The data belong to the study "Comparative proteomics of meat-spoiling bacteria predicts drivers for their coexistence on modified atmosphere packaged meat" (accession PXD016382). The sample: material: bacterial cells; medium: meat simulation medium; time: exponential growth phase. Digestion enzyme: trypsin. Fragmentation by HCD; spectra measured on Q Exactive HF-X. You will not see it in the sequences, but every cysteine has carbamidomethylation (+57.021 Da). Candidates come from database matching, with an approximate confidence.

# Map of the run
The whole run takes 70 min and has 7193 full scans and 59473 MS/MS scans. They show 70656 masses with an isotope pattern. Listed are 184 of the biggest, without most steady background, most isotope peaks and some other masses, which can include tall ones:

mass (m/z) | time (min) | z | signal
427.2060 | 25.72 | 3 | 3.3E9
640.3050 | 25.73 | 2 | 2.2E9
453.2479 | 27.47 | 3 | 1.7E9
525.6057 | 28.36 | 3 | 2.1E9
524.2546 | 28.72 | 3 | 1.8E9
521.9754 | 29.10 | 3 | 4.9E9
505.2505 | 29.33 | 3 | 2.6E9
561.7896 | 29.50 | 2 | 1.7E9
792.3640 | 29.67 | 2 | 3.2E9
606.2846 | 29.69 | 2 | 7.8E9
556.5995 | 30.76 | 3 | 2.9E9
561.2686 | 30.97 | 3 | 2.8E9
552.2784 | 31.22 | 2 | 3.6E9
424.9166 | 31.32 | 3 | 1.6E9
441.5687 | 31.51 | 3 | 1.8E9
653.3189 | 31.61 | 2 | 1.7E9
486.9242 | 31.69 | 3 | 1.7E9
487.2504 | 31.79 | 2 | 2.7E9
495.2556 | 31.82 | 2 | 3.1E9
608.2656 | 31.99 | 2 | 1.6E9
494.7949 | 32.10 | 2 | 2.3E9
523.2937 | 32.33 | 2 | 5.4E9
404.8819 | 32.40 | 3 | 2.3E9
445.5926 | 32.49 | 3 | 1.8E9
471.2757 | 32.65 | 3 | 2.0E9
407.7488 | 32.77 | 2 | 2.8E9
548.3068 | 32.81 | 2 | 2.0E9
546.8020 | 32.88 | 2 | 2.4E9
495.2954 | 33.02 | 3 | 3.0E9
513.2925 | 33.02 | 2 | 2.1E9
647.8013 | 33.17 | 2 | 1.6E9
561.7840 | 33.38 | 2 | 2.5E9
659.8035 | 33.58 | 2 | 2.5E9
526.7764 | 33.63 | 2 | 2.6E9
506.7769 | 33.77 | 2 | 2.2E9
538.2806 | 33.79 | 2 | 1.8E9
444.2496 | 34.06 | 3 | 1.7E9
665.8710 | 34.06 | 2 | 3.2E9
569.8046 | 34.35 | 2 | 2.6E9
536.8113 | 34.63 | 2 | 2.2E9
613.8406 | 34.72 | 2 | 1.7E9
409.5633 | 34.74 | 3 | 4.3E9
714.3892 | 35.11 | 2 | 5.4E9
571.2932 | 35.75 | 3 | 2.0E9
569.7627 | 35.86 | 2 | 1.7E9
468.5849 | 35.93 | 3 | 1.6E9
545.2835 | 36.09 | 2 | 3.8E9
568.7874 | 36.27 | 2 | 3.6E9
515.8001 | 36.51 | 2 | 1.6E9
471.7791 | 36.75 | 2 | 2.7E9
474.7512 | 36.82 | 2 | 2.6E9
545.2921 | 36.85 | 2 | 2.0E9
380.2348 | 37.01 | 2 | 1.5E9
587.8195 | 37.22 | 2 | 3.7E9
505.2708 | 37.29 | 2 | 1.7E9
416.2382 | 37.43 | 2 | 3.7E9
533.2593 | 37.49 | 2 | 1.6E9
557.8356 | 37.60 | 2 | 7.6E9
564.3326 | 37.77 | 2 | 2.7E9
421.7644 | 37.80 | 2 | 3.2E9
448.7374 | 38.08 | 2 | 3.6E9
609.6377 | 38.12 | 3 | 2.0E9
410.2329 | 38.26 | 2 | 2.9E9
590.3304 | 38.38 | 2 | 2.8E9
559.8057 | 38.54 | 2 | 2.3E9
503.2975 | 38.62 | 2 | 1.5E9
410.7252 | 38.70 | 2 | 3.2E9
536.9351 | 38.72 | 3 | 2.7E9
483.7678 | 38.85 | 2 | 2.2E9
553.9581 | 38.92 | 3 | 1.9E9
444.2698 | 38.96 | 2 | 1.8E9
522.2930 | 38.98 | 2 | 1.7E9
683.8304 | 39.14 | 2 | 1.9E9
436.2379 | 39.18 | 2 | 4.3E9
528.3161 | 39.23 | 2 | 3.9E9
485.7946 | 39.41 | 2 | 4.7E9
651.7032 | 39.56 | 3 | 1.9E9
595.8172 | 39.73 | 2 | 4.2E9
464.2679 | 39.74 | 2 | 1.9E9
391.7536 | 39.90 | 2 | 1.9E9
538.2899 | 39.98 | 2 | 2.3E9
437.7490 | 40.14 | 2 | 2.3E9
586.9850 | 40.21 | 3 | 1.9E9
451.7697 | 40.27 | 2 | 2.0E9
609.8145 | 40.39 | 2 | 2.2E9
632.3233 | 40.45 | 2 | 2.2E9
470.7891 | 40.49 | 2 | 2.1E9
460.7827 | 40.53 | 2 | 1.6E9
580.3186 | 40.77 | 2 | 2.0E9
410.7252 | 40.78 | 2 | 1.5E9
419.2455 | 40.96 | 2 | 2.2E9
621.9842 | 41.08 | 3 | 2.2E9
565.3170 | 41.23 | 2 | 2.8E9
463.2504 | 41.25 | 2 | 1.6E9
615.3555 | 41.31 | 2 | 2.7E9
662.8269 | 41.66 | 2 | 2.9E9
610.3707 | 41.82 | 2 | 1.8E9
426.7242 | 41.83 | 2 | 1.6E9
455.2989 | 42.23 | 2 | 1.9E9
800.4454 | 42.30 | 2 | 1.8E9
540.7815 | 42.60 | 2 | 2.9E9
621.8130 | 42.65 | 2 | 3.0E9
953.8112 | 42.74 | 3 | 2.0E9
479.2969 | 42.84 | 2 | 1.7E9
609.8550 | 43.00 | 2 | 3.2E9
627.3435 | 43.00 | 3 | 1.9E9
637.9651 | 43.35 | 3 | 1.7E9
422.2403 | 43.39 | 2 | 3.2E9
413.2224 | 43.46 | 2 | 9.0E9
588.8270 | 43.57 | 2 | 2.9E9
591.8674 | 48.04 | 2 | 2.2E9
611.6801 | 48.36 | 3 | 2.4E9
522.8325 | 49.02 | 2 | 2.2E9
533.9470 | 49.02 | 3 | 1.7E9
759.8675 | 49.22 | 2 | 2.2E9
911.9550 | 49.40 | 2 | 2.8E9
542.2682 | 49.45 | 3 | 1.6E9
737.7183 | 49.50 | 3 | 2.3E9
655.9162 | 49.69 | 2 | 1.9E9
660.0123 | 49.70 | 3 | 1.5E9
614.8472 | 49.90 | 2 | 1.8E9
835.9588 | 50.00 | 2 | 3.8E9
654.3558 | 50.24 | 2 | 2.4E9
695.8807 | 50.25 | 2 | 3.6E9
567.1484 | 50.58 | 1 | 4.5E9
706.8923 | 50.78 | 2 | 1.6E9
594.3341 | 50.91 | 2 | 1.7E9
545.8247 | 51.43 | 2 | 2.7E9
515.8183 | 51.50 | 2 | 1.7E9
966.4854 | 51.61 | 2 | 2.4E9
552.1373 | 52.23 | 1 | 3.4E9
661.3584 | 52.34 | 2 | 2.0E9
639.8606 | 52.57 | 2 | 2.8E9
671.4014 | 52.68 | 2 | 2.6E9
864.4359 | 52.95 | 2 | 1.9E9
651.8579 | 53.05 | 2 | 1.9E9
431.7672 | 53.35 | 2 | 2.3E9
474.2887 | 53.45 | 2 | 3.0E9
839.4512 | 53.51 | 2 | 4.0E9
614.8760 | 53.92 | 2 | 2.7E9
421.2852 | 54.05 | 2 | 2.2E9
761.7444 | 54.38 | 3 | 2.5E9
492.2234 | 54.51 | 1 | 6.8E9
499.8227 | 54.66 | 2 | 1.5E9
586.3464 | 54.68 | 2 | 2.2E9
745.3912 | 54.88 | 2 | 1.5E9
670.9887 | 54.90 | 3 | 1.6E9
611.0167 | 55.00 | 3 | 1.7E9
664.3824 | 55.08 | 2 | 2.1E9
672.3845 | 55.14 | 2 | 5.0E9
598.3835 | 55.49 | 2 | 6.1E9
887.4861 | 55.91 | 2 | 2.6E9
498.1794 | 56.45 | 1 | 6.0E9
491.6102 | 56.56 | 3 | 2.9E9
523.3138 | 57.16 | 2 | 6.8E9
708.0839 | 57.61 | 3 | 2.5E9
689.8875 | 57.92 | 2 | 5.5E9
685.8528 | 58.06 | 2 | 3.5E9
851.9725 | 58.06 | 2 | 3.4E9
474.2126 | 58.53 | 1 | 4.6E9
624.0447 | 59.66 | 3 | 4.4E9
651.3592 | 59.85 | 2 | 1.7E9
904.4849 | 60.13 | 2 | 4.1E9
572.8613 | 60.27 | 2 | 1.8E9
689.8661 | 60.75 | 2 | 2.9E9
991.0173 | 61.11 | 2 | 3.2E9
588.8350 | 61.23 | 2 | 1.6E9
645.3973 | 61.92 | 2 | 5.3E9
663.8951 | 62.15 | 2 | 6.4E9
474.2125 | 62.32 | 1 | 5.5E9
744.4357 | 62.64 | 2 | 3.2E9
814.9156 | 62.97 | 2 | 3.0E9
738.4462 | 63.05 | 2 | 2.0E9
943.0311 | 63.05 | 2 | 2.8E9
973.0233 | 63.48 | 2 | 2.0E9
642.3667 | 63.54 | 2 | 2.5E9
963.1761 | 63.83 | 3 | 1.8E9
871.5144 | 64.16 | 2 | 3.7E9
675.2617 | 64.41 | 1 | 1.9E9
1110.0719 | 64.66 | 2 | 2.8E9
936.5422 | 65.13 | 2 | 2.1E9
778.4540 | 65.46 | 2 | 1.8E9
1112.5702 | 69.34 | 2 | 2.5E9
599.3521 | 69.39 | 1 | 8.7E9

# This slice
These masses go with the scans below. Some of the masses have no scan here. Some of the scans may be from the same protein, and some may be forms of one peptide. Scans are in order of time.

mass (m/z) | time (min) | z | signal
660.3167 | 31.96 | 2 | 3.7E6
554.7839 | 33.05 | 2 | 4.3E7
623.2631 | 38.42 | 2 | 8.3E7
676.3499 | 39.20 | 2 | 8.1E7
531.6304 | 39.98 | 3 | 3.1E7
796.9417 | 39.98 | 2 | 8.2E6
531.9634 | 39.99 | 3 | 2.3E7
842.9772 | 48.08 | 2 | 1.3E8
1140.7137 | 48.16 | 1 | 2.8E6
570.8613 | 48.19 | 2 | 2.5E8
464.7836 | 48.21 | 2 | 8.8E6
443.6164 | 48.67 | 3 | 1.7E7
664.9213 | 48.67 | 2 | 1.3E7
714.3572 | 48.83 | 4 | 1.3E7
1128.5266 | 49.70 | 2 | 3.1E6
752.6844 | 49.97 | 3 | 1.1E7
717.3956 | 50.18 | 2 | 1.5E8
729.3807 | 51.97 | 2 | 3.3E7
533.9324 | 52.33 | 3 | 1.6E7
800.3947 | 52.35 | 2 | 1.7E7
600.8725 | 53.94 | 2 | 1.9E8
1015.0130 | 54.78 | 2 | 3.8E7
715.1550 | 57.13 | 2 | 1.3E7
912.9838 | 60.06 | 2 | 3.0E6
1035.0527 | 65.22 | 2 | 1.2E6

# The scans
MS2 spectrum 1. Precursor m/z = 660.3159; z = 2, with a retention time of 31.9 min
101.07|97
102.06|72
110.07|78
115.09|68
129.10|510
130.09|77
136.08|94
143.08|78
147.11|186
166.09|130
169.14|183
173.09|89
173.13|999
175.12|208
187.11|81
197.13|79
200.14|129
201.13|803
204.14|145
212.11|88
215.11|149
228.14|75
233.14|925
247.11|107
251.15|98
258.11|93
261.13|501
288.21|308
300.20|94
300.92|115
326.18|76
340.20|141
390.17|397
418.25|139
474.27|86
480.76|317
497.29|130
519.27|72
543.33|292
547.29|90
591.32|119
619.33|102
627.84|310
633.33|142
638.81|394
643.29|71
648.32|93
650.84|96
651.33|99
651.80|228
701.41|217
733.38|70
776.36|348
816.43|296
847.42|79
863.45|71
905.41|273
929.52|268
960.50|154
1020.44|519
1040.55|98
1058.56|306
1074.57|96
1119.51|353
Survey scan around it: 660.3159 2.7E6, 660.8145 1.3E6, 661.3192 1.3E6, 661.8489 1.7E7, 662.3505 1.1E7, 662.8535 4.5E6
What each peak is: y1 +R at 175.12 | y4 +GSV at 418.25 | y5 +E at 547.29 | y7 +NN[Deamidated] at 776.36 | y8 +E at 905.41 | y9 +D at 1020.44 | y10 +V at 1119.51 | b2 +SI at 201.13 | b3 +V at 300.20 | a2 at 173.13 | precursor-NH3 2+ at 651.80 | Imm-E at 102.06
Interpretation: SIVDENN[Deamidated]EGSVR (0.60); alternatively SIVDEN[Deamidated]NEGSVR (0.35)
Source protein: Uncharacterized protein (CKN69_09880, A0A7Z8CYY5)

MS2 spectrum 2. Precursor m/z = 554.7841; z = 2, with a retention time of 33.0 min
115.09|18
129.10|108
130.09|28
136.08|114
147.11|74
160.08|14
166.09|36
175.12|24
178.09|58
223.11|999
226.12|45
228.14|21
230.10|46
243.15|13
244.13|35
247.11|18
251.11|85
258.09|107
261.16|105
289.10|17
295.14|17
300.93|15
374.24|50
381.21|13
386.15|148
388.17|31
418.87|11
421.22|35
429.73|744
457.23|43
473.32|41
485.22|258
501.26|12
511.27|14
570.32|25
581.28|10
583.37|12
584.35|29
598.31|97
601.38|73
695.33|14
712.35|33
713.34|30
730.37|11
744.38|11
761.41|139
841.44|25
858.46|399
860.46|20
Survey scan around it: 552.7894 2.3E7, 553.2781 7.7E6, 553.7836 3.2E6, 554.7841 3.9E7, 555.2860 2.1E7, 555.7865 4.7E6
What each peak is: y1 +K at 147.11 | y2 +N at 261.16 | y3 +I at 374.24 | y4 +V at 473.32 | y5 +Q at 601.38 | y6 +C at 761.41 | y6 2+ at 381.21 | y7 +P at 858.46 | y7 2+ at 429.73 | y8 2+ +Y at 511.27 | b2 +SY at 251.11 | y1-H2O at 129.10 | y1-NH3 at 130.09 | y2-H2O at 243.15 | y2-NH3 at 244.13 | y5-NH3 at 584.35 | y6-NH3 at 744.38 | y7-NH3 at 841.44 | y7-NH3 2+ at 421.22 | a2 at 223.11 | internal-QV at 228.14 | internal-PC-CO at 230.10 | internal-PC at 258.09 | internal-CQ at 289.10 | internal-PCQ at 386.15 | internal-CQV at 388.17 | internal-PCQV at 485.22 | internal-CQVI at 501.26 | internal-PCQVI at 598.31 | internal-PCQVIN at 712.35 | Imm-Y at 136.08
Interpretation: SYPCQVINK (0.99)
Source protein: Uncharacterized protein (CKN69_09880, A0A7Z8CYY5)

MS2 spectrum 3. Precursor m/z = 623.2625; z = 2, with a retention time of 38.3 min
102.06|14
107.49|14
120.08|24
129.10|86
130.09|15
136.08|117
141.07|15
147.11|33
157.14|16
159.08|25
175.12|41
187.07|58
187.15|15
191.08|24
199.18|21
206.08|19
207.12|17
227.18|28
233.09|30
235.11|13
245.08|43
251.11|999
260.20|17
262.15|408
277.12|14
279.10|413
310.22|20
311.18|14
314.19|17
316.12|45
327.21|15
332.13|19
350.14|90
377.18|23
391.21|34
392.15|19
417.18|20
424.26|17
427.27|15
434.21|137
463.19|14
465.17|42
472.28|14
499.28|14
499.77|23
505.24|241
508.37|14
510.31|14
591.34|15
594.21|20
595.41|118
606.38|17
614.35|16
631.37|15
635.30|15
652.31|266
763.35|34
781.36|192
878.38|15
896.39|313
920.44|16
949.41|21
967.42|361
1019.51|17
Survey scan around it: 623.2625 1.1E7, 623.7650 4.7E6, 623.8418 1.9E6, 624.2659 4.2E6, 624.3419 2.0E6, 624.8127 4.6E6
What each peak is: y1 +R at 175.12 | y2 +S at 262.15 | y3 +D at 377.18 | y4 +G at 434.21 | y5 +A at 505.24 | y6 +F at 652.31 | y7 +E at 781.36 | y8 +D at 896.39 | y9 +A at 967.42 | b2 +DY at 279.10 | b3 +A at 350.14 | b4 +D at 465.17 | b5 +E at 594.21 | y4-NH3 at 417.18 | y7-H2O at 763.35 | y8-H2O at 878.38 | y9-H2O at 949.41 | b3-H2O at 332.13 | a2 at 251.11 | internal-AD-CO at 159.08 | internal-AD at 187.07 | internal-YA-CO at 207.12 | internal-YA at 235.11 | internal-DE at 245.08 | internal-EF at 277.12 | internal-ADE at 316.12 | internal-DEF at 392.15 | internal-ADEF at 463.19 | Imm-E at 102.06 | Imm-F at 120.08 | Imm-Y at 136.08
Interpretation: DYADEFAGDSR (0.99)
Source protein: Glucokinase (CKN69_12255, A0A2R8A1F2)

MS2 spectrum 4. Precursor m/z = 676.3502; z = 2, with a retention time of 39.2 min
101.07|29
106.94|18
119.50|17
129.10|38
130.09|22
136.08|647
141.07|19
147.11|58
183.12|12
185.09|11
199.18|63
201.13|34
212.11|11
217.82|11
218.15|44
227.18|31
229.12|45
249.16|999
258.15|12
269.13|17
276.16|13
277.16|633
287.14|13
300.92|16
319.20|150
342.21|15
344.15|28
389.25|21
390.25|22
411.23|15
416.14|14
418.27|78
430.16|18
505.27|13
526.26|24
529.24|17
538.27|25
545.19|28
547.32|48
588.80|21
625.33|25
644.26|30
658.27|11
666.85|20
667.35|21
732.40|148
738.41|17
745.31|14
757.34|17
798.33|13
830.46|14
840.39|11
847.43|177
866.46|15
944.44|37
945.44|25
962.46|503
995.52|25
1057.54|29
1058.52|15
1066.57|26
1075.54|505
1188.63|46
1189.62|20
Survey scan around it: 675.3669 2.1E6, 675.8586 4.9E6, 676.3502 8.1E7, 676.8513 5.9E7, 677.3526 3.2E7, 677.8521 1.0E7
What each peak is: y1 +K at 147.11 | y2 +A at 218.15 | y3 +T at 319.20 | y4 +V at 418.27 | y5 +E at 547.32 | y7 +GQ at 732.40 | y8 +D at 847.43 | y9 +D at 962.46 | y10 +I at 1075.54 | y10 2+ at 538.27 | y11 +L at 1188.63 | b2 +YL at 277.16 | b3 +I at 390.25 | b4 +D at 505.27 | y1-H2O at 129.10 | y1-NH3 at 130.09 | y2-NH3 at 201.13 | y9-H2O at 944.44 | y9-NH3 at 945.44 | y10-H2O at 1057.54 | y10-NH3 at 1058.52 | a2 at 249.16 | internal-LI-CO at 199.18 | internal-LI at 227.18 | internal-ID at 229.12 | internal-LID at 342.21 | internal-IDD at 344.15 | internal-DDGQ at 416.14 | internal-DGQE at 430.16 | Imm-Q at 101.07 | Imm-Y at 136.08
Interpretation: YLIDDGQEVTAK (0.99)
Source protein: Glucokinase (CKN69_12255, A0A2R8A1F2)

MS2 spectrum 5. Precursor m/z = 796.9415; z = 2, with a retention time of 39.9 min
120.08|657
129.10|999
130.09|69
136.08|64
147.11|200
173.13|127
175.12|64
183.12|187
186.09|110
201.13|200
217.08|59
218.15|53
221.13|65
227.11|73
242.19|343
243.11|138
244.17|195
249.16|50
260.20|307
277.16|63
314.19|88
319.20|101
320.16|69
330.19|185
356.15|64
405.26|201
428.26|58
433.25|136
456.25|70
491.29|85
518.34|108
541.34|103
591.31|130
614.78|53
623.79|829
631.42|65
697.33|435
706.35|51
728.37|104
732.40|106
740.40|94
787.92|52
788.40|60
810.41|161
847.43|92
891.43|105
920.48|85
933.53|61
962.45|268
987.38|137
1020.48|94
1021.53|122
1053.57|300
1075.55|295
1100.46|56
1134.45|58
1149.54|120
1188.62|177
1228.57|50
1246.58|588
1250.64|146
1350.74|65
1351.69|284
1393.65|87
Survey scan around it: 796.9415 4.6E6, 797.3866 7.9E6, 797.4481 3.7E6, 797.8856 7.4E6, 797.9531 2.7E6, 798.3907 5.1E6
Relative to scan 4, the neutral mass is about 241.18 Da heavier. Shared peaks include that scan's y1, y2, y3, y7, y8, y9, y10 and y11. Moved by the same mass: that scan's b2 to 518.34 (b4 here), b3 to 631.42 (b5 here).
What each peak is: y1 +K at 147.11 | y2 +A at 218.15 | y3 +T at 319.20 | y7 at 732.40 | y8 +D at 847.43 | y9 +D at 962.45 | y10 +I at 1075.55 | y11 +L at 1188.62 | y12 +Y at 1351.69 | y13 2+ +K at 740.40 | b2 +LK at 242.19 | b3 +Y at 405.26 | b4 +L at 518.34 | b5 +I at 631.42 | y1-H2O at 129.10 | y1-NH3 at 130.09 | y2-NH3 at 201.13 | Imm-Y at 136.08
Interpretation: LKYLIDDGQEVTAK (0.99)
Source protein: Glucokinase (CKN69_12255, A0A2R8A1F2)

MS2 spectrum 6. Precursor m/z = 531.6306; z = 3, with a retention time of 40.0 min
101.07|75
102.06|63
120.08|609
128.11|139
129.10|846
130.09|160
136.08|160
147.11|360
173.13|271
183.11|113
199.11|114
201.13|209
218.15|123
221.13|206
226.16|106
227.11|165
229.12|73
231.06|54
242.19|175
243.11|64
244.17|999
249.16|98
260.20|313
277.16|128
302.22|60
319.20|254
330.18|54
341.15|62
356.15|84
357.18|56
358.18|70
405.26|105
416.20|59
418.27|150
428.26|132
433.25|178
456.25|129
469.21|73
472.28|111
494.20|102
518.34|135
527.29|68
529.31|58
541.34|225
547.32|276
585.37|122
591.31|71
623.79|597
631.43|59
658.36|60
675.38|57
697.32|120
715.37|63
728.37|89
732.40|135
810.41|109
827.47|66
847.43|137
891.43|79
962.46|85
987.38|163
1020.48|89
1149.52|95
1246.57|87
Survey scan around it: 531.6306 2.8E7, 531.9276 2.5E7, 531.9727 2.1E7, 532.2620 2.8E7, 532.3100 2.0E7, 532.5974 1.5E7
The same neutral mass as scan 5, in a different charge state and at about the same time. Recurring here: that scan's b4, b5, y1, y2, y3, y7, y8 and y9.
What each peak is: y1 +K at 147.11 | y2 +A at 218.15 | y3 +T at 319.20 | y4 +V at 418.27 | y5 +E at 547.32 | y6 +Q at 675.38 | y7 +G at 732.40 | y8 +D at 847.43 | y9 +D at 962.46 | b2 +LK at 242.19 | b3 +Y at 405.26 | b4 +L at 518.34 | b5 +I at 631.43 | y1-H2O at 129.10 | y1-NH3 at 130.09 | y2-NH3 at 201.13 | y5-H2O at 529.31 | y6-NH3 at 658.36 | y7-NH3 at 715.37 | internal-QEV at 357.18 | Imm-Q at 101.07 | Imm-E at 102.06 | Imm-Y at 136.08
Interpretation: LKYLIDDGQEVTAK (0.99)
Source protein: Glucokinase (CKN69_12255, A0A2R8A1F2)
Likely co-fragmented peptide: VTFPEEYHSEDLK/3 at m/z 531.93, with y2 at 260.20 | y5 at 591.31 | y6 at 728.37 | y7 at 891.43 | y8 at 1020.48 | y9 at 1149.52 | y10 at 1246.57

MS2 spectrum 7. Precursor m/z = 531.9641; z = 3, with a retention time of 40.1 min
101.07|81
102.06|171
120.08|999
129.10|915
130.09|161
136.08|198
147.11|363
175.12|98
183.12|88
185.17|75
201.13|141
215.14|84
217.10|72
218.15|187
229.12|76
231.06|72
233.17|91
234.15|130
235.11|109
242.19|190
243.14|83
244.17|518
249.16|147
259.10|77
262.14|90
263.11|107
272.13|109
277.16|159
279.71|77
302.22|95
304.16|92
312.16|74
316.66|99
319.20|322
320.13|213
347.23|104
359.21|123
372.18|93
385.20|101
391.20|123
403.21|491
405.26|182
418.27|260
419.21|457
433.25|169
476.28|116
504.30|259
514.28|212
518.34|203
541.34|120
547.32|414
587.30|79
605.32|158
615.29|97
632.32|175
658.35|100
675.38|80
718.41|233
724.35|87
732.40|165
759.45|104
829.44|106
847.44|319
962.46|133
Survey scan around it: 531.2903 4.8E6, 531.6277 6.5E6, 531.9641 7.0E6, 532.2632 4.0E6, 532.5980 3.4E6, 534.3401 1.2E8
What each peak is: y1 +K at 147.11 | y2 +A at 218.15 | y3 +T at 319.20 | y4 +V at 418.27 | y5 +E at 547.32 | y6 +Q at 675.38 | y7 +G at 732.40 | y9 +DD at 962.46 | b2 +LK at 242.19 | b3 +Y at 405.26 | b4 +L at 518.34 | y1-H2O at 129.10 | y1-NH3 at 130.09 | y2-NH3 at 201.13 | y6-NH3 at 658.35 | Imm-Q at 101.07 | Imm-E at 102.06 | Imm-Y at 136.08
Interpretation: LKYLIDDGQEVTAK via the M+1 peak (0.99)
Source protein: Glucokinase (CKN69_12255, A0A2R8A1F2)

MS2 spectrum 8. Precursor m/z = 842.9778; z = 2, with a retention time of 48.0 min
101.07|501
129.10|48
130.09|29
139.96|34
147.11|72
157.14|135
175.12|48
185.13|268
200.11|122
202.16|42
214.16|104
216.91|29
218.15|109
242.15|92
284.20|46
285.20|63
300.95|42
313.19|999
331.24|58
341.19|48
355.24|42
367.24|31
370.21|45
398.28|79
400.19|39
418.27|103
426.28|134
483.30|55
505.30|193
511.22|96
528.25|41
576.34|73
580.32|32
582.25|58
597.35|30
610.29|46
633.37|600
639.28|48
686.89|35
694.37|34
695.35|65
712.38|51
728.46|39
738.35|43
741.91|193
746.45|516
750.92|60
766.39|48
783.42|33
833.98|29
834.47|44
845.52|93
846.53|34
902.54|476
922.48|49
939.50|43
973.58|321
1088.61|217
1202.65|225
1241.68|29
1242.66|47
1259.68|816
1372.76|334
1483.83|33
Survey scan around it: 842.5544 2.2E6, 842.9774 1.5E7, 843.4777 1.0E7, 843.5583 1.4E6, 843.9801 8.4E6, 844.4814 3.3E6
What each peak is: y1 +K at 147.11 | y2 +A at 218.15 | y3 +L at 331.24 | y4 +S at 418.27 | y5 +S at 505.30 | y6 +A at 576.34 | y7 +G at 633.37 | y8 +I at 746.45 | y9 +V at 845.52 | y10 +G at 902.54 | y11 +A at 973.58 | y12 +D at 1088.61 | y13 +N at 1202.65 | y14 +G at 1259.68 | y15 +L at 1372.76 | y15 2+ at 686.89 | y16 2+ +Q at 750.92 | b2 +LA at 185.13 | b3 +Q at 313.19 | b4 +L at 426.28 | b5 +G at 483.30 | b6 +N at 597.35 | b7 +D at 712.38 | b8 +A at 783.42 | b10 +GV at 939.50 | y1-H2O at 129.10 | y1-NH3 at 130.09 | y14-NH3 at 1242.66 | y16-H2O 2+ at 741.91 | b7-H2O at 694.37 | b7-NH3 at 695.35 | b8-NH3 at 766.39 | b10-NH3 at 922.48 | a2 at 157.14 | a3 at 285.20 | a4 at 398.28 | precursor-H2O 2+ at 833.98 | precursor-NH3 2+ at 834.47 | internal-AQ at 200.11 | internal-QL-CO at 214.16 | internal-QL at 242.15 | internal-AQLG at 370.21 | internal-LGND at 400.19 | Imm-Q at 101.07
Interpretation: LAQLGNDAGVIGASSLAK (0.99)
Source protein: Glucokinase (CKN69_12255, A0A2R8A1F2)

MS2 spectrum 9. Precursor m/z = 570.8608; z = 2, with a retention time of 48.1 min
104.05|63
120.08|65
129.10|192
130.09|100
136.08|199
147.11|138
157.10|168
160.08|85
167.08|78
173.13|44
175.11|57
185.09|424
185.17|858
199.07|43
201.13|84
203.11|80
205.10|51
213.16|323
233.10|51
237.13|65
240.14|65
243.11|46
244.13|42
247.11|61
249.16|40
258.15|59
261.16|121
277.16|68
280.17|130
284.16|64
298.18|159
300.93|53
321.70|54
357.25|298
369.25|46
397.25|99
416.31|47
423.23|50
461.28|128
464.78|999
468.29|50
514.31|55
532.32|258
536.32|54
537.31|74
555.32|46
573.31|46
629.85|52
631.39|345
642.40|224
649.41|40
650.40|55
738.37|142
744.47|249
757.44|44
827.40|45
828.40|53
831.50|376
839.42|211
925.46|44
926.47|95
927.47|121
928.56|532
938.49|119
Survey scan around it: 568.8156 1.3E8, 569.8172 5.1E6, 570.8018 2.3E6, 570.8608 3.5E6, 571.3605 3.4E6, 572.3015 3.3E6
What each peak is: y1 +K at 147.11 | y2 +N at 261.16 | y4 +SI at 461.28 | y5 +A at 532.32 | y6 +V at 631.39 | y7 +I at 744.47 | y8 +S at 831.50 | y9 +P at 928.56 | y9 2+ at 464.78 | b2 +IV at 213.16 | b4 +PS at 397.25 | y1-H2O at 129.10 | y1-NH3 at 130.09 | y2-NH3 at 244.13 | y5-NH3 2+ at 258.15 | a2 at 185.17 | a4 at 369.25 | internal-PS-CO at 157.10 | internal-PS-H2O at 167.08 | internal-SI-CO at 173.13 | internal-PS at 185.09 | internal-SI at 201.13 | internal-PSI-H2O at 280.17 | internal-VPS at 284.16 | internal-PSI at 298.18 | internal-PSIVA at 468.29 | internal-PSIVAS at 555.32
Interpretation: IVPSIVASINK (0.99)
Source protein: Glucokinase (CKN69_12255, A0A2R8A1F2)

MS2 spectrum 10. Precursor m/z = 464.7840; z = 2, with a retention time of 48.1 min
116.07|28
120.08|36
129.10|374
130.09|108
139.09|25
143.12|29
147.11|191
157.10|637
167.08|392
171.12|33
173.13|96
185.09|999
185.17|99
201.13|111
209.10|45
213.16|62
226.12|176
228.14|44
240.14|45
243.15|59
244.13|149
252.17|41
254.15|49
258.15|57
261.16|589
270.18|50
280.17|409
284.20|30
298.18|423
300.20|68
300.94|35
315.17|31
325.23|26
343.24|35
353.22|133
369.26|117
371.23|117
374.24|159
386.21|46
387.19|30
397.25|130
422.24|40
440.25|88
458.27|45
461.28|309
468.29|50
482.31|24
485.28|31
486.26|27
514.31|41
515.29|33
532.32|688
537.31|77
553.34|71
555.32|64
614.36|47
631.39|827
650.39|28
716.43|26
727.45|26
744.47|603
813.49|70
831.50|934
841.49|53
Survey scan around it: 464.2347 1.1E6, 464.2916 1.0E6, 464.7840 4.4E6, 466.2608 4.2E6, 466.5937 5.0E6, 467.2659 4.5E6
Compared with scan 9, the neutral mass is about 212.15 Da lighter. The two peak together, so the shorter may have broken off the longer in the ion source. The peaks in common include scan 9's y1, y2, y4, y5, y6, y7 and y8. Moved by the same mass: that scan's b4 to 185.09 (b2 here).
What each peak is: y1 +K at 147.11 | y2 +N at 261.16 | y3 +I at 374.24 | y4 +S at 461.28 | y5 +A at 532.32 | y6 +V at 631.39 | y7 +I at 744.47 | y8 +S at 831.50 | b2 +PS at 185.09 | b3 +I at 298.18 | b4 +V at 397.25 | b6 +AS at 555.32 | y1-H2O at 129.10 | y1-NH3 at 130.09 | y2-H2O at 243.15 | y2-NH3 at 244.13 | y5-H2O at 514.31 | y5-NH3 at 515.29 | y5-NH3 2+ at 258.15 | y6-NH3 at 614.36 | y7-NH3 at 727.45 | y8-H2O at 813.49 | b2-H2O at 167.08 | b3-H2O at 280.17 | b6-H2O at 537.31 | b7-H2O at 650.39 | a2 at 157.10 | a3 at 270.18 | a4 at 369.26 | internal-VA-CO at 143.12 | internal-VA at 171.12 | internal-SI-CO at 173.13 | internal-IV-CO at 185.17 | internal-SI at 201.13 | internal-IV at 213.16 | internal-IN at 228.14 | internal-IVA at 284.20 | internal-SIV at 300.20 | internal-SIN at 315.17 | internal-SIVA at 371.23 | internal-ASIN at 386.21
Interpretation: PSIVASINK (0.99)
Source protein: Glucokinase (CKN69_12255, A0A2R8A1F2)

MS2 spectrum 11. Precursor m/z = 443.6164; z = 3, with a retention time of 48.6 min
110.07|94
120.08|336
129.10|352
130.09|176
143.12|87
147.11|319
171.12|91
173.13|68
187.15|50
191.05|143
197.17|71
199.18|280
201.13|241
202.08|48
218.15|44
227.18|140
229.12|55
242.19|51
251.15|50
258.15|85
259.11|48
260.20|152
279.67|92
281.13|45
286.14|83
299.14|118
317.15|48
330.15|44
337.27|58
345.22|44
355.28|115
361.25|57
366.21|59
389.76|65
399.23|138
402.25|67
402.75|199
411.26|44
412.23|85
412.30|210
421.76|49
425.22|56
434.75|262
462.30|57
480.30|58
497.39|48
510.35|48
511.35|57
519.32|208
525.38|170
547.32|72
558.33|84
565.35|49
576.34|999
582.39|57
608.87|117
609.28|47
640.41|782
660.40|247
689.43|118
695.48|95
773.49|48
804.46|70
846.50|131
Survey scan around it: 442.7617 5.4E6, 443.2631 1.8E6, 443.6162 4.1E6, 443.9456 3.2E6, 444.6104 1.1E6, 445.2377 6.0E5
What each peak is: y1 +K at 147.11 | y2 +I at 260.20 | y3 +T at 361.25 | y4 +T at 462.30 | y5 +G at 519.32 | y6 +G at 576.34 | y7 +L at 689.43 | y7 2+ at 345.22 | y8 +D at 804.46 | b2 +KL at 242.19 | b3 +I at 355.28 | b4 +G at 412.30 | b5 +I at 525.38 | b6 +D at 640.41 | y1-H2O at 129.10 | y1-NH3 at 130.09 | y6-H2O at 558.33 | y6-H2O 2+ at 279.67 | b3-H2O at 337.27 | a5 at 497.39 | internal-IG-CO at 143.12 | internal-IG at 171.12 | internal-LI-CO at 199.18 | internal-ID-CO at 201.13 | internal-LI at 227.18 | internal-ID at 229.12 | internal-GID at 286.14 | internal-GGTT at 317.15 | internal-IGID at 399.23
Interpretation: KLIGIDLGGTTIK (0.99)
Source protein: Glucokinase (CKN69_12255, A0A2R8A1F2)

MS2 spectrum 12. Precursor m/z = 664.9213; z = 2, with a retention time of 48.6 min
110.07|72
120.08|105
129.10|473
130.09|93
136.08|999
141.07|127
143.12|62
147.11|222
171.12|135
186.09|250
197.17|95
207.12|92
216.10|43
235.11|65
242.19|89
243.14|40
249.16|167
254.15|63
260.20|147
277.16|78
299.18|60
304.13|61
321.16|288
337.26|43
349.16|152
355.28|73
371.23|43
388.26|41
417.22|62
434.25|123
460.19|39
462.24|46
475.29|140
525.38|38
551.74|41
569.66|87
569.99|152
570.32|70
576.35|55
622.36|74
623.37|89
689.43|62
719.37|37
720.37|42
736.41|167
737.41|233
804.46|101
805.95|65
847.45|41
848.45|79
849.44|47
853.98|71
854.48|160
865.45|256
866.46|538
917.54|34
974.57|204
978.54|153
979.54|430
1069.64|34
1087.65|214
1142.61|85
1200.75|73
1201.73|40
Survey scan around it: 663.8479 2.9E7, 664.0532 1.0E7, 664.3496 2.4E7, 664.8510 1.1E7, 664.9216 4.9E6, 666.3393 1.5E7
Same neutral mass as scan 11, at another charge and at about the same time. Recurring here: scan 11's b2, b3, b5, y1, y2, y6, y7 and y8.
What each peak is: y1 +K at 147.11 | y2 +I at 260.20 | y6 at 576.35 | y7 +L at 689.43 | y8 +D at 804.46 | y9 +I at 917.54 | y10 +G at 974.57 | y11 +I at 1087.65 | b2 +KL at 242.19 | b3 +I at 355.28 | b5 +GI at 525.38 | b11 at 1069.64 | y1-H2O at 129.10 | y1-NH3 at 130.09 | b3-H2O at 337.26
Interpretation: KLIGIDLGGTTIK (0.99)
Source protein: Glucokinase (CKN69_12255, A0A2R8A1F2)
Likely co-fragmented peptide: GGAYLENFSQLK/2 at m/z 663.85, with b3 at 186.09 | b4 at 349.16 | y3 at 388.26 | b5 at 462.24 | y4 at 475.29 | y5 at 622.36 | y6 at 736.41 | y7 at 865.45 | y8 at 978.54

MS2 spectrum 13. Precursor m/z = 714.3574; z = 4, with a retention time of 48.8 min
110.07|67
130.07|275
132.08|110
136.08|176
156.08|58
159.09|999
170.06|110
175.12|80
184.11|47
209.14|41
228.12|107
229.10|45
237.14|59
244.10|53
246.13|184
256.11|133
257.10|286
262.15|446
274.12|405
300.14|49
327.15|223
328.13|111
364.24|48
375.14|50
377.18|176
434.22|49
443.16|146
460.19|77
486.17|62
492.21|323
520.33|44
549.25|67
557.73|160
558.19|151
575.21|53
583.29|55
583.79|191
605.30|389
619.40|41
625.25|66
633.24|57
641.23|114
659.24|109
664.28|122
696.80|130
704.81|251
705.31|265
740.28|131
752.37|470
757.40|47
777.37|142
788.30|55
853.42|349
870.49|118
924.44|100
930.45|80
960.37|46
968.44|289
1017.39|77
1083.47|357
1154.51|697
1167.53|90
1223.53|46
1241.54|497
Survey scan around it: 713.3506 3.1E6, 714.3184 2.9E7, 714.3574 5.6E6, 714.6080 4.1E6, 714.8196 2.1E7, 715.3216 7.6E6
What each peak is: y5 at 625.25 | y6 +D at 740.28 | y8 +GY at 960.37 | y9 +G at 1017.39 | y10 2+ +P at 557.73 | b3 +LLH at 364.24 | b5 +GV at 520.33 | b6 +V at 619.40 | b18 2+ at 870.49 | Imm-H at 110.07 | Imm-Y at 136.08
Interpretation: LLHGVVGAAGEIGHITVDPGGYDCTCGK via the M+1 peak (0.90)
Source protein: Glucokinase (CKN69_12255, A0A2R8A1F2)

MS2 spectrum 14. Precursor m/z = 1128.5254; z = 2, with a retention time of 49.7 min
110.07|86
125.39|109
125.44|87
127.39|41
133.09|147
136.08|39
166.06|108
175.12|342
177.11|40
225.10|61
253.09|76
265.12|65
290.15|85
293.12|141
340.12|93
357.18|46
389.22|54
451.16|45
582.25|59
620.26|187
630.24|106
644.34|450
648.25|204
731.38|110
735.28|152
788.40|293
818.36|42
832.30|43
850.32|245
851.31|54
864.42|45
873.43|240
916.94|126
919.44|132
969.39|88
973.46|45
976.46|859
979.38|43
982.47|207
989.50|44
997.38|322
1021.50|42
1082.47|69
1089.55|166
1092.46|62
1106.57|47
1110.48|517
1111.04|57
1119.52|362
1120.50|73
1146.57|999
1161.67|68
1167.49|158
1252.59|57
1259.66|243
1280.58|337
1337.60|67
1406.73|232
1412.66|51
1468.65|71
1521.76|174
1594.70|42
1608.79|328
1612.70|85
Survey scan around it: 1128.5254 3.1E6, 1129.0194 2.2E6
What each peak is: y1 +R at 175.12 | y2 +D at 290.15 | y3 +V at 389.22 | y6 +PGT at 644.34 | y7 +S at 731.38 | y8 +G at 788.40 | y9 +M at 919.44 | y10 +G at 976.46 | y11 +I at 1089.55 | y12 +G at 1146.57 | y13 +I at 1259.66 | y14 +F at 1406.73 | y15 +D at 1521.76 | y16 +S at 1608.79 | y17 2+ +H at 873.43 | y18 2+ +S at 916.94 | y19 2+ +M at 982.47 | b2 +YE at 293.12 | b5 +MSH at 648.25 | b6 +S at 735.28 | b7 +D at 850.32 | b8 +F at 997.38 | b9 +I at 1110.48 | b10 +G at 1167.49 | b11 +I at 1280.58 | b12 +G at 1337.60 | b13 +M at 1468.65 | b15 +GS at 1612.70 | y17-H2O 2+ at 864.42 | y19-H2O 2+ at 973.46 | b5-H2O at 630.24 | b7-H2O at 832.30 | b8-H2O at 979.38 | b9-H2O at 1092.46 | b15-H2O at 1594.70 | a2 at 265.12 | a5 at 620.26 | a8 at 969.39 | a9 at 1082.47 | precursor-H2O 2+ at 1119.52 | internal-SH at 225.10 | Imm-H at 110.07 | Imm-Y at 136.08
Interpretation: YEMSHSDFIGIGMGSPGTVDR (0.99)
Source protein: Glucokinase (CKN69_12255, A0A2R8A1F2)

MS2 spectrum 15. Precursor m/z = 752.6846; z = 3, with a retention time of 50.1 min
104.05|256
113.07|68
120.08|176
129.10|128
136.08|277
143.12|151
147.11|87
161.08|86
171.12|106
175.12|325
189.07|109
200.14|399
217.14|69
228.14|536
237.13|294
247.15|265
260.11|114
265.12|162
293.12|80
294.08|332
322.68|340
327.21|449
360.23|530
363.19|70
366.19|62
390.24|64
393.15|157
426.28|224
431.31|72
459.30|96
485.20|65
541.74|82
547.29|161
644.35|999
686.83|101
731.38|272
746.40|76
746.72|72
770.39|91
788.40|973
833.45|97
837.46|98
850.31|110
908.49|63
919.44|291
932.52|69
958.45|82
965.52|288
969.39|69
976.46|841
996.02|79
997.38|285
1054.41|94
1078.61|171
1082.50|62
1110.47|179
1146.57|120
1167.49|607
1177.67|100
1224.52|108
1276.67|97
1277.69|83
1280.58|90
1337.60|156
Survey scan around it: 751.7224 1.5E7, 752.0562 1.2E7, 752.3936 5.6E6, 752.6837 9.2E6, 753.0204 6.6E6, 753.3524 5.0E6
The same neutral mass as scan 14, in a different charge state and at about the same time. Shared peaks include scan 14's b12, y1, y6, y7, y8, y9, y10 and y12.
What each peak is: y1 +R at 175.12 | y5 at 547.29 | y6 +P at 644.35 | y6 2+ at 322.68 | y7 +S at 731.38 | y7 2+ at 366.19 | y8 +G at 788.40 | y9 +M at 919.44 | y10 +G at 976.46 | y12 +GI at 1146.57 | b2 +YE at 293.12 | b7 at 850.31 | b8 +F at 997.38 | b9 +I at 1110.47 | b10 +G at 1167.49 | b11 +I at 1280.58 | b12 +G at 1337.60 | y4-NH3 2+ at 237.13 | y8-H2O at 770.39 | y10-H2O at 958.45 | a2 at 265.12 | a8 at 969.39 | internal-IG-CO at 143.12 | internal-GM-CO at 161.08 | internal-IG at 171.12 | internal-GM at 189.07 | Imm-M at 104.05 | Imm-F at 120.08 | Imm-Y at 136.08
Interpretation: YEMSHSDFIGIGMGSPGTVDR (0.99)
Source protein: Glucokinase (CKN69_12255, A0A2R8A1F2)
Likely co-fragmented peptide: NIVVIGAGYAGVAATK/2 at m/z 752.44, with y1 at 147.11 | b2 at 228.14 | b3 at 327.21 | y4 at 390.24 | b4 at 426.28 | y9 at 837.46 | y10 at 908.49 | y11 at 965.52 | y12 at 1078.61 | y13 at 1177.67

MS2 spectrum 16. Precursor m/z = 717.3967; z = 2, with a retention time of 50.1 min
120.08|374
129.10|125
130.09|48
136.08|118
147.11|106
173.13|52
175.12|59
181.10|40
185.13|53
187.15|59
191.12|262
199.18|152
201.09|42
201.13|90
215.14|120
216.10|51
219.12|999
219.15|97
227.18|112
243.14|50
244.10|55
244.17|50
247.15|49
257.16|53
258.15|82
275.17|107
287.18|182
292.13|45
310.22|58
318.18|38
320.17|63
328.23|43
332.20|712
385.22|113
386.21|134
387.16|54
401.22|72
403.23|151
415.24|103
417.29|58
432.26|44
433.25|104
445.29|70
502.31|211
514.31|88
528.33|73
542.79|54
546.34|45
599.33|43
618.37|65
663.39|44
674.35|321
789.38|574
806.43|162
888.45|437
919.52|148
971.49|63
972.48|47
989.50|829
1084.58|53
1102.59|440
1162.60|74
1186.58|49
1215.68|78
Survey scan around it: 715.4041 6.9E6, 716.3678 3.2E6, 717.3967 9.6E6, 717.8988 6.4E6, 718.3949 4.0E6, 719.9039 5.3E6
What each peak is: y1 +K at 147.11 | y2 +Q at 275.17 | y3 +Q at 403.23 | y4 +V at 502.31 | y6 +GD at 674.35 | y7 +D at 789.38 | y8 +V at 888.45 | y9 +T at 989.50 | y10 +L at 1102.59 | y11 +I at 1215.68 | b2 +FA at 219.12 | b3 +I at 332.20 | b4 +L at 445.29 | b5 +T at 546.34 | y1-H2O at 129.10 | y1-NH3 at 130.09 | y2-H2O at 257.16 | y2-NH3 at 258.15 | y3-H2O at 385.22 | y3-NH3 at 386.21 | y5-H2O at 599.33 | y9-H2O at 971.49 | y9-NH3 at 972.48 | y10-H2O at 1084.58 | y10-H2O 2+ at 542.79 | b5-H2O at 528.33 | a2 at 191.12 | a4 at 417.29 | internal-TV-CO at 173.13 | internal-AI at 185.13 | internal-LT-CO at 187.15 | internal-IL-CO at 199.18 | internal-TV at 201.13 | internal-LT at 215.14 | internal-IL at 227.18 | internal-ILT-H2O at 310.22 | internal-ILT at 328.23 | internal-VDGD at 387.16 | Imm-F at 120.08
Interpretation: FAILTVDGDVQQK (0.99)
Source protein: Glucokinase (CKN69_12255, A0A2R8A1F2)

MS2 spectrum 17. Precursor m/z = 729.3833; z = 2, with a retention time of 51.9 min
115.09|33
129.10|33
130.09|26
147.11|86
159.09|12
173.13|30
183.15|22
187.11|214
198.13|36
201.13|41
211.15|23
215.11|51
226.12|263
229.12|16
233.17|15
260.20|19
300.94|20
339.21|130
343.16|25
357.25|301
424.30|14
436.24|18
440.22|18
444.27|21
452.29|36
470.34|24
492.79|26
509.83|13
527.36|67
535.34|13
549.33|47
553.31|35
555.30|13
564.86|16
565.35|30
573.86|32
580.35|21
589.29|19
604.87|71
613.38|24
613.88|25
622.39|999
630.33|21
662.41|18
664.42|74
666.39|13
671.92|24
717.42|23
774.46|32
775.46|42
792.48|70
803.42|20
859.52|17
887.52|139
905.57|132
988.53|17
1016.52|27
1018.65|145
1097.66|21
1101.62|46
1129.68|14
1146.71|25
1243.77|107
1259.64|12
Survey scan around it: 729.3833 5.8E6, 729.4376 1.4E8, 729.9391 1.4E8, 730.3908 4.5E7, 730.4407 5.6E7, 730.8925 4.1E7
What each peak is: y1 +K at 147.11 | y9 at 1016.52 | b2 +DL at 229.12 | b3 +N at 343.16 | y1-NH3 at 130.09 | a2 at 201.13
Interpretation: DLNVSQFSTATFK (0.85)
Source protein: Uncharacterized protein (CKN69_09880, A0A7Z8CYY5)

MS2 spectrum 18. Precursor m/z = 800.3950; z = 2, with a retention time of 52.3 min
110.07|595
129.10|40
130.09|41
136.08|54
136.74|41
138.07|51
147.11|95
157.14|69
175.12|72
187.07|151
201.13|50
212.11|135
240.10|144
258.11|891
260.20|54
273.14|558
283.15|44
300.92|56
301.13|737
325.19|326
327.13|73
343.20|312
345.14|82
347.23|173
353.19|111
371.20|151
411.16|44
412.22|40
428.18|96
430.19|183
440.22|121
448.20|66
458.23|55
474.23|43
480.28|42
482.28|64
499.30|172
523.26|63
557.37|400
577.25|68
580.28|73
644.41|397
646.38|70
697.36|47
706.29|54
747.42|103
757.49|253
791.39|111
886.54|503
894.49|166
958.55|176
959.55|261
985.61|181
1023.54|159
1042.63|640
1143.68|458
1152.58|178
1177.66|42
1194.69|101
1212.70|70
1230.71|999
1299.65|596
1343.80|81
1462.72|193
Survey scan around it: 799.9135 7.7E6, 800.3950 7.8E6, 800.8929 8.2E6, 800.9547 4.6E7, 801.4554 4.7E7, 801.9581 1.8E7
What each peak is: y1 +R at 175.12 | y4 +PQV at 499.30 | y5 +F at 646.38 | y6 +T at 747.42 | y7 +F at 894.49 | y8 +E at 1023.54 | y9 +E at 1152.58 | y10 +F at 1299.65 | y11 +Y at 1462.72 | b2 +HY at 301.13 | b3 +F at 448.20 | b4 +E at 577.25 | b5 +E at 706.29 | y4-NH3 at 482.28 | b3-H2O at 430.19 | a2 at 273.14 | precursor-H2O 2+ at 791.39 | internal-PQV at 325.19 | Imm-H at 110.07 | Imm-Y at 136.08
Interpretation: HYFEEFTFPQVR (0.99)
Source protein: Glucokinase (CKN69_12255, A0A2R8A1F2)
Likely co-fragmented peptide: EGAISTGVEISPISIK/2 at m/z 800.96, with y1 at 147.11 | b2 at 187.07 | b3 at 258.11 | y2 at 260.20 | y3 at 347.23 | b4 at 371.20 | b5 at 458.23 | y5 at 557.37 | y6 at 644.41 | y7 at 757.49 | y8 at 886.54 | y9 at 985.61 | y10 at 1042.63 | y11 at 1143.68 | y12 at 1230.71 | y13 at 1343.80

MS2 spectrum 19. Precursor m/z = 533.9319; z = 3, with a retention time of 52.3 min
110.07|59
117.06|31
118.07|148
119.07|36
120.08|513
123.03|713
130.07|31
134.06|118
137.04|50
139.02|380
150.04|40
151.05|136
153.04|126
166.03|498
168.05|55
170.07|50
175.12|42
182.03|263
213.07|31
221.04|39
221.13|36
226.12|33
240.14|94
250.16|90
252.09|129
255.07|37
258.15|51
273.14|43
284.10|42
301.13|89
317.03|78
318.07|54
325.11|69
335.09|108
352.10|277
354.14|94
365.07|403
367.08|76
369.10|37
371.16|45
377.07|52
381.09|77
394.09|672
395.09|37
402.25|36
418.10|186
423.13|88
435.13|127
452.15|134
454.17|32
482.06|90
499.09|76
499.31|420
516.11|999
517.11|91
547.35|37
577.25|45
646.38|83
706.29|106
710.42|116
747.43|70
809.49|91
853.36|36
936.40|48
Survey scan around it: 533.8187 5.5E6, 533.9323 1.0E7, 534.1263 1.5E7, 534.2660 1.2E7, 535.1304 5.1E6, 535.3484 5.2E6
The same neutral mass as scan 18, at another charge and at about the same time. The peaks in common include that scan's b2, b4, b5, y1, y4, y5 and y6.
What each peak is: y1 +R at 175.12 | y3 +QV at 402.25 | y4 +P at 499.31 | y4 2+ at 250.16 | y5 +F at 646.38 | y6 +T at 747.43 | b2 +HY at 301.13 | b4 +FE at 577.25 | b5 +E at 706.29 | b6 +F at 853.36 | b7-H2O at 936.40 | a2 at 273.14 | Imm-H at 110.07 | Imm-F at 120.08
Interpretation: HYFEEFTFPQVR (0.98)
Source protein: Glucokinase (CKN69_12255, A0A2R8A1F2)
Likely co-fragmented peptide: GSIVYSILSK/2 at m/z 533.82, with b3 at 258.15 | y5 at 547.35 | y6 at 710.42 | y7 at 809.49

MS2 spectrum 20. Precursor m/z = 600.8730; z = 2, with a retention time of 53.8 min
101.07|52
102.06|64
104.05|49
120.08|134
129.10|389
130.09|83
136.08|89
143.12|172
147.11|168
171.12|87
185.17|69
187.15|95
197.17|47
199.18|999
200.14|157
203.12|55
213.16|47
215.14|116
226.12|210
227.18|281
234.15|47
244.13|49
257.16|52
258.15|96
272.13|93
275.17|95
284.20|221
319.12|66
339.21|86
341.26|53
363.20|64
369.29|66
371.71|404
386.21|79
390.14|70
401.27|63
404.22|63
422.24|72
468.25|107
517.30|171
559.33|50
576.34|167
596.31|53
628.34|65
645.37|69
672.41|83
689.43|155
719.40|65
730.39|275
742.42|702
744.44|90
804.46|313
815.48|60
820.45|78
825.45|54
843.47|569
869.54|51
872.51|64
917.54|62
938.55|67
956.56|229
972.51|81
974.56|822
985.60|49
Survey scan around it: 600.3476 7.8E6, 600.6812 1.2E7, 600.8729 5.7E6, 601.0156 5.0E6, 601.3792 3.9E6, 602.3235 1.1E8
Relative to scan 11, the neutral mass is about 128.10 Da lighter. Recurring here: scan 11's y1, y6, y7 and y8. Shifted by that mass: scan 11's b3 to 227.18 (b2 here), b4 to 284.20 (b3 here).
What each peak is: y1 +K at 147.11 | y6 at 576.34 | y7 +L at 689.43 | y8 +D at 804.46 | y9 +I at 917.54 | y10 +G at 974.56 | b2 +LI at 227.18 | b3 +G at 284.20 | y1-H2O at 129.10 | y1-NH3 at 130.09 | y10-H2O at 956.56 | a2 at 199.18
Interpretation: LIGIDLGGTTIK (0.99)
Source protein: Glucokinase (CKN69_12255, A0A2R8A1F2)
Likely co-fragmented peptide: KLVMEELLTPQLEQK/3 at m/z 600.35, with y2 at 275.17 | b3 at 341.26 | y3 at 404.22 | y4 at 517.30 | y5 at 645.37 | b6 at 730.39 | y6 at 742.42 | b7 at 843.47

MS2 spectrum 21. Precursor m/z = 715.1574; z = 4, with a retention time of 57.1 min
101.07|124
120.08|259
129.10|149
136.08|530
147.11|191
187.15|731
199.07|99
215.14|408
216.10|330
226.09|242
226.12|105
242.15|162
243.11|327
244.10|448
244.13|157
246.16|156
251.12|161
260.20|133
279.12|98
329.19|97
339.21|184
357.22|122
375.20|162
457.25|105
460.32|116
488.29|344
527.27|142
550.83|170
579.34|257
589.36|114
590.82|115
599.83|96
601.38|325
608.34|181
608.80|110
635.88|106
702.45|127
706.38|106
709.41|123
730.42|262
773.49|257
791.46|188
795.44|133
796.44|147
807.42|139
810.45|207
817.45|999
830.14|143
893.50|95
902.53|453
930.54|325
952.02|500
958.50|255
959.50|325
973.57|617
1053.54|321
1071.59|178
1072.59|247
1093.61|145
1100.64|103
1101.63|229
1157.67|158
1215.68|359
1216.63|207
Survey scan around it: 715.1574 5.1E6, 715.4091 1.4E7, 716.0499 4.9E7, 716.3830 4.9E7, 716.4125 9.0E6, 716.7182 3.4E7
What each peak is: -
Interpretation: none found

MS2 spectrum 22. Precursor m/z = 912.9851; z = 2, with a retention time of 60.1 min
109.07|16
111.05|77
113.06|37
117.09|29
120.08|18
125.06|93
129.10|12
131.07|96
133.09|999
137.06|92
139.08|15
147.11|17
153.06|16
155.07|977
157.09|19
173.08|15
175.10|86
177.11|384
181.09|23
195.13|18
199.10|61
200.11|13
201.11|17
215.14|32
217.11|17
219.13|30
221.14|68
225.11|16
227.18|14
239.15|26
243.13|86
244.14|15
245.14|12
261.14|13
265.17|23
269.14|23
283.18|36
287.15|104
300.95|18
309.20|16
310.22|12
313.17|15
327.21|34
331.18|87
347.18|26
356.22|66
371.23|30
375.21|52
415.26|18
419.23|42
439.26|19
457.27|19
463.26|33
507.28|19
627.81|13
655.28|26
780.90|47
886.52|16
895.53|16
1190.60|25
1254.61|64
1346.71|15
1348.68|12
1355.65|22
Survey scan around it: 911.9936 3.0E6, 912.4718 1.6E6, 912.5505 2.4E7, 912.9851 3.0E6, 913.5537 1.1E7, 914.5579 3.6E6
What each peak is: -
Interpretation: unidentified

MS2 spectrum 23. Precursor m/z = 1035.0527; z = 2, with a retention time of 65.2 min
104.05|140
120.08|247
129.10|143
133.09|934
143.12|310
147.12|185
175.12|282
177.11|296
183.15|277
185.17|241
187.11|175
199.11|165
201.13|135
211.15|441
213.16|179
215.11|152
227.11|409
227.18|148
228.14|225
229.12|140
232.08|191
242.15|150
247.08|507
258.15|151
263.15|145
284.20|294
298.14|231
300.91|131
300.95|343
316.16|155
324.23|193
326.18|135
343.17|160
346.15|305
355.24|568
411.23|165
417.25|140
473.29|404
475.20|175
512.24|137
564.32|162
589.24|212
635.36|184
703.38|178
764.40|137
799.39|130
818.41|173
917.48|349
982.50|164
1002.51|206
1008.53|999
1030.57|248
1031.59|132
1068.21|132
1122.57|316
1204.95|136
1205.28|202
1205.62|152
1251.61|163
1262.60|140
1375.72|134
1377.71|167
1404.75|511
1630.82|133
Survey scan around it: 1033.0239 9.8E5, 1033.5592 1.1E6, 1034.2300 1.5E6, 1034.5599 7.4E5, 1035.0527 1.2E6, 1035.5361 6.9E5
What each peak is: y1 +K at 147.12 | y8 at 818.41 | y9 +V at 917.48 | y10 +I at 1030.57 | y13 +AEF at 1377.71 | b2 +DV at 215.11 | b3 +T at 316.16 | y1-H2O at 129.10 | y2-H2O at 258.15 | b3-H2O at 298.14 | b4-H2O at 411.23 | a2 at 187.11 | Imm-F at 120.08
Interpretation: DVTIYVAEFIVNQGTAAEK via the M+1 peak (0.85)
Source protein: Uncharacterized protein (CKN69_03105, A0A5F0MG72)

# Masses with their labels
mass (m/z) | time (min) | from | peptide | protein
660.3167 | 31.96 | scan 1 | SIVDENN[Deamidated]EGSVR (site uncertain) | Uncharacterized protein (A0A7Z8CYY5)
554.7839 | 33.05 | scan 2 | SYPCQVINK | Uncharacterized protein (A0A7Z8CYY5)
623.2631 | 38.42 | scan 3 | DYADEFAGDSR | Glucokinase (A0A2R8A1F2)
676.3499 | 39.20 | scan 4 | YLIDDGQEVTAK | Glucokinase (A0A2R8A1F2)
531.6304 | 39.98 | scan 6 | LKYLIDDGQEVTAK | Glucokinase (A0A2R8A1F2)
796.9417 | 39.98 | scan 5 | LKYLIDDGQEVTAK | Glucokinase (A0A2R8A1F2)
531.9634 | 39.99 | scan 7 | LKYLIDDGQEVTAK via the M+1 peak | Glucokinase (A0A2R8A1F2)
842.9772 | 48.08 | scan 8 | LAQLGNDAGVIGASSLAK | Glucokinase (A0A2R8A1F2)
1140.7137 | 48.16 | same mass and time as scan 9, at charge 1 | IVPSIVASINK | Glucokinase (A0A2R8A1F2)
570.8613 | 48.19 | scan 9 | IVPSIVASINK | Glucokinase (A0A2R8A1F2)
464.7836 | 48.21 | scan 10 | PSIVASINK | Glucokinase (A0A2R8A1F2)
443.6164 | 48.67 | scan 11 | KLIGIDLGGTTIK | Glucokinase (A0A2R8A1F2)
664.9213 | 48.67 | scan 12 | KLIGIDLGGTTIK | Glucokinase (A0A2R8A1F2)
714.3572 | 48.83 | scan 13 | LLHGVVGAAGEIGHITVDPGGYDCTCGK via the M+1 peak | Glucokinase (A0A2R8A1F2)
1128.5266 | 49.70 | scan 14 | YEMSHSDFIGIGMGSPGTVDR | Glucokinase (A0A2R8A1F2)
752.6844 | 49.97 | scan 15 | YEMSHSDFIGIGMGSPGTVDR | Glucokinase (A0A2R8A1F2)
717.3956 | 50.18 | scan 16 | FAILTVDGDVQQK | Glucokinase (A0A2R8A1F2)
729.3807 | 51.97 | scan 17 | DLNVSQFSTATFK | Uncharacterized protein (A0A7Z8CYY5)
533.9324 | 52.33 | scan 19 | HYFEEFTFPQVR | Glucokinase (A0A2R8A1F2)
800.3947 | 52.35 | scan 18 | HYFEEFTFPQVR | Glucokinase (A0A2R8A1F2)
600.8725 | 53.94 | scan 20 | LIGIDLGGTTIK | Glucokinase (A0A2R8A1F2)
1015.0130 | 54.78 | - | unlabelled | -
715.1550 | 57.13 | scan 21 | unlabelled | -
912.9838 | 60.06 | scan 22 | unlabelled | -
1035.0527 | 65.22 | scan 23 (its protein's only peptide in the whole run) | DVTIYVAEFIVNQGTAAEK via the M+1 peak | Uncharacterized protein (A0A5F0MG72) (rests on one peptide)

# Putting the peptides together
- Scans 1, 2 and 17: 3 peptides of Uncharacterized protein (CKN69_09880, A0A7Z8CYY5). These scans cover residues 4-16, 38-49 and 83-91 of its 99 residues.
- Scans 3, 4, 5, 6, 7, 8, 9, 10, 11, 12, 13, 14, 15, 16, 18, 19 and 20: 12 peptides of Glucokinase (CKN69_12255, A0A2R8A1F2). These scans cover residues 4-29, 43-53, 58-78, 153-180, 199-223, 282-293 and 300-317 of its 322 residues.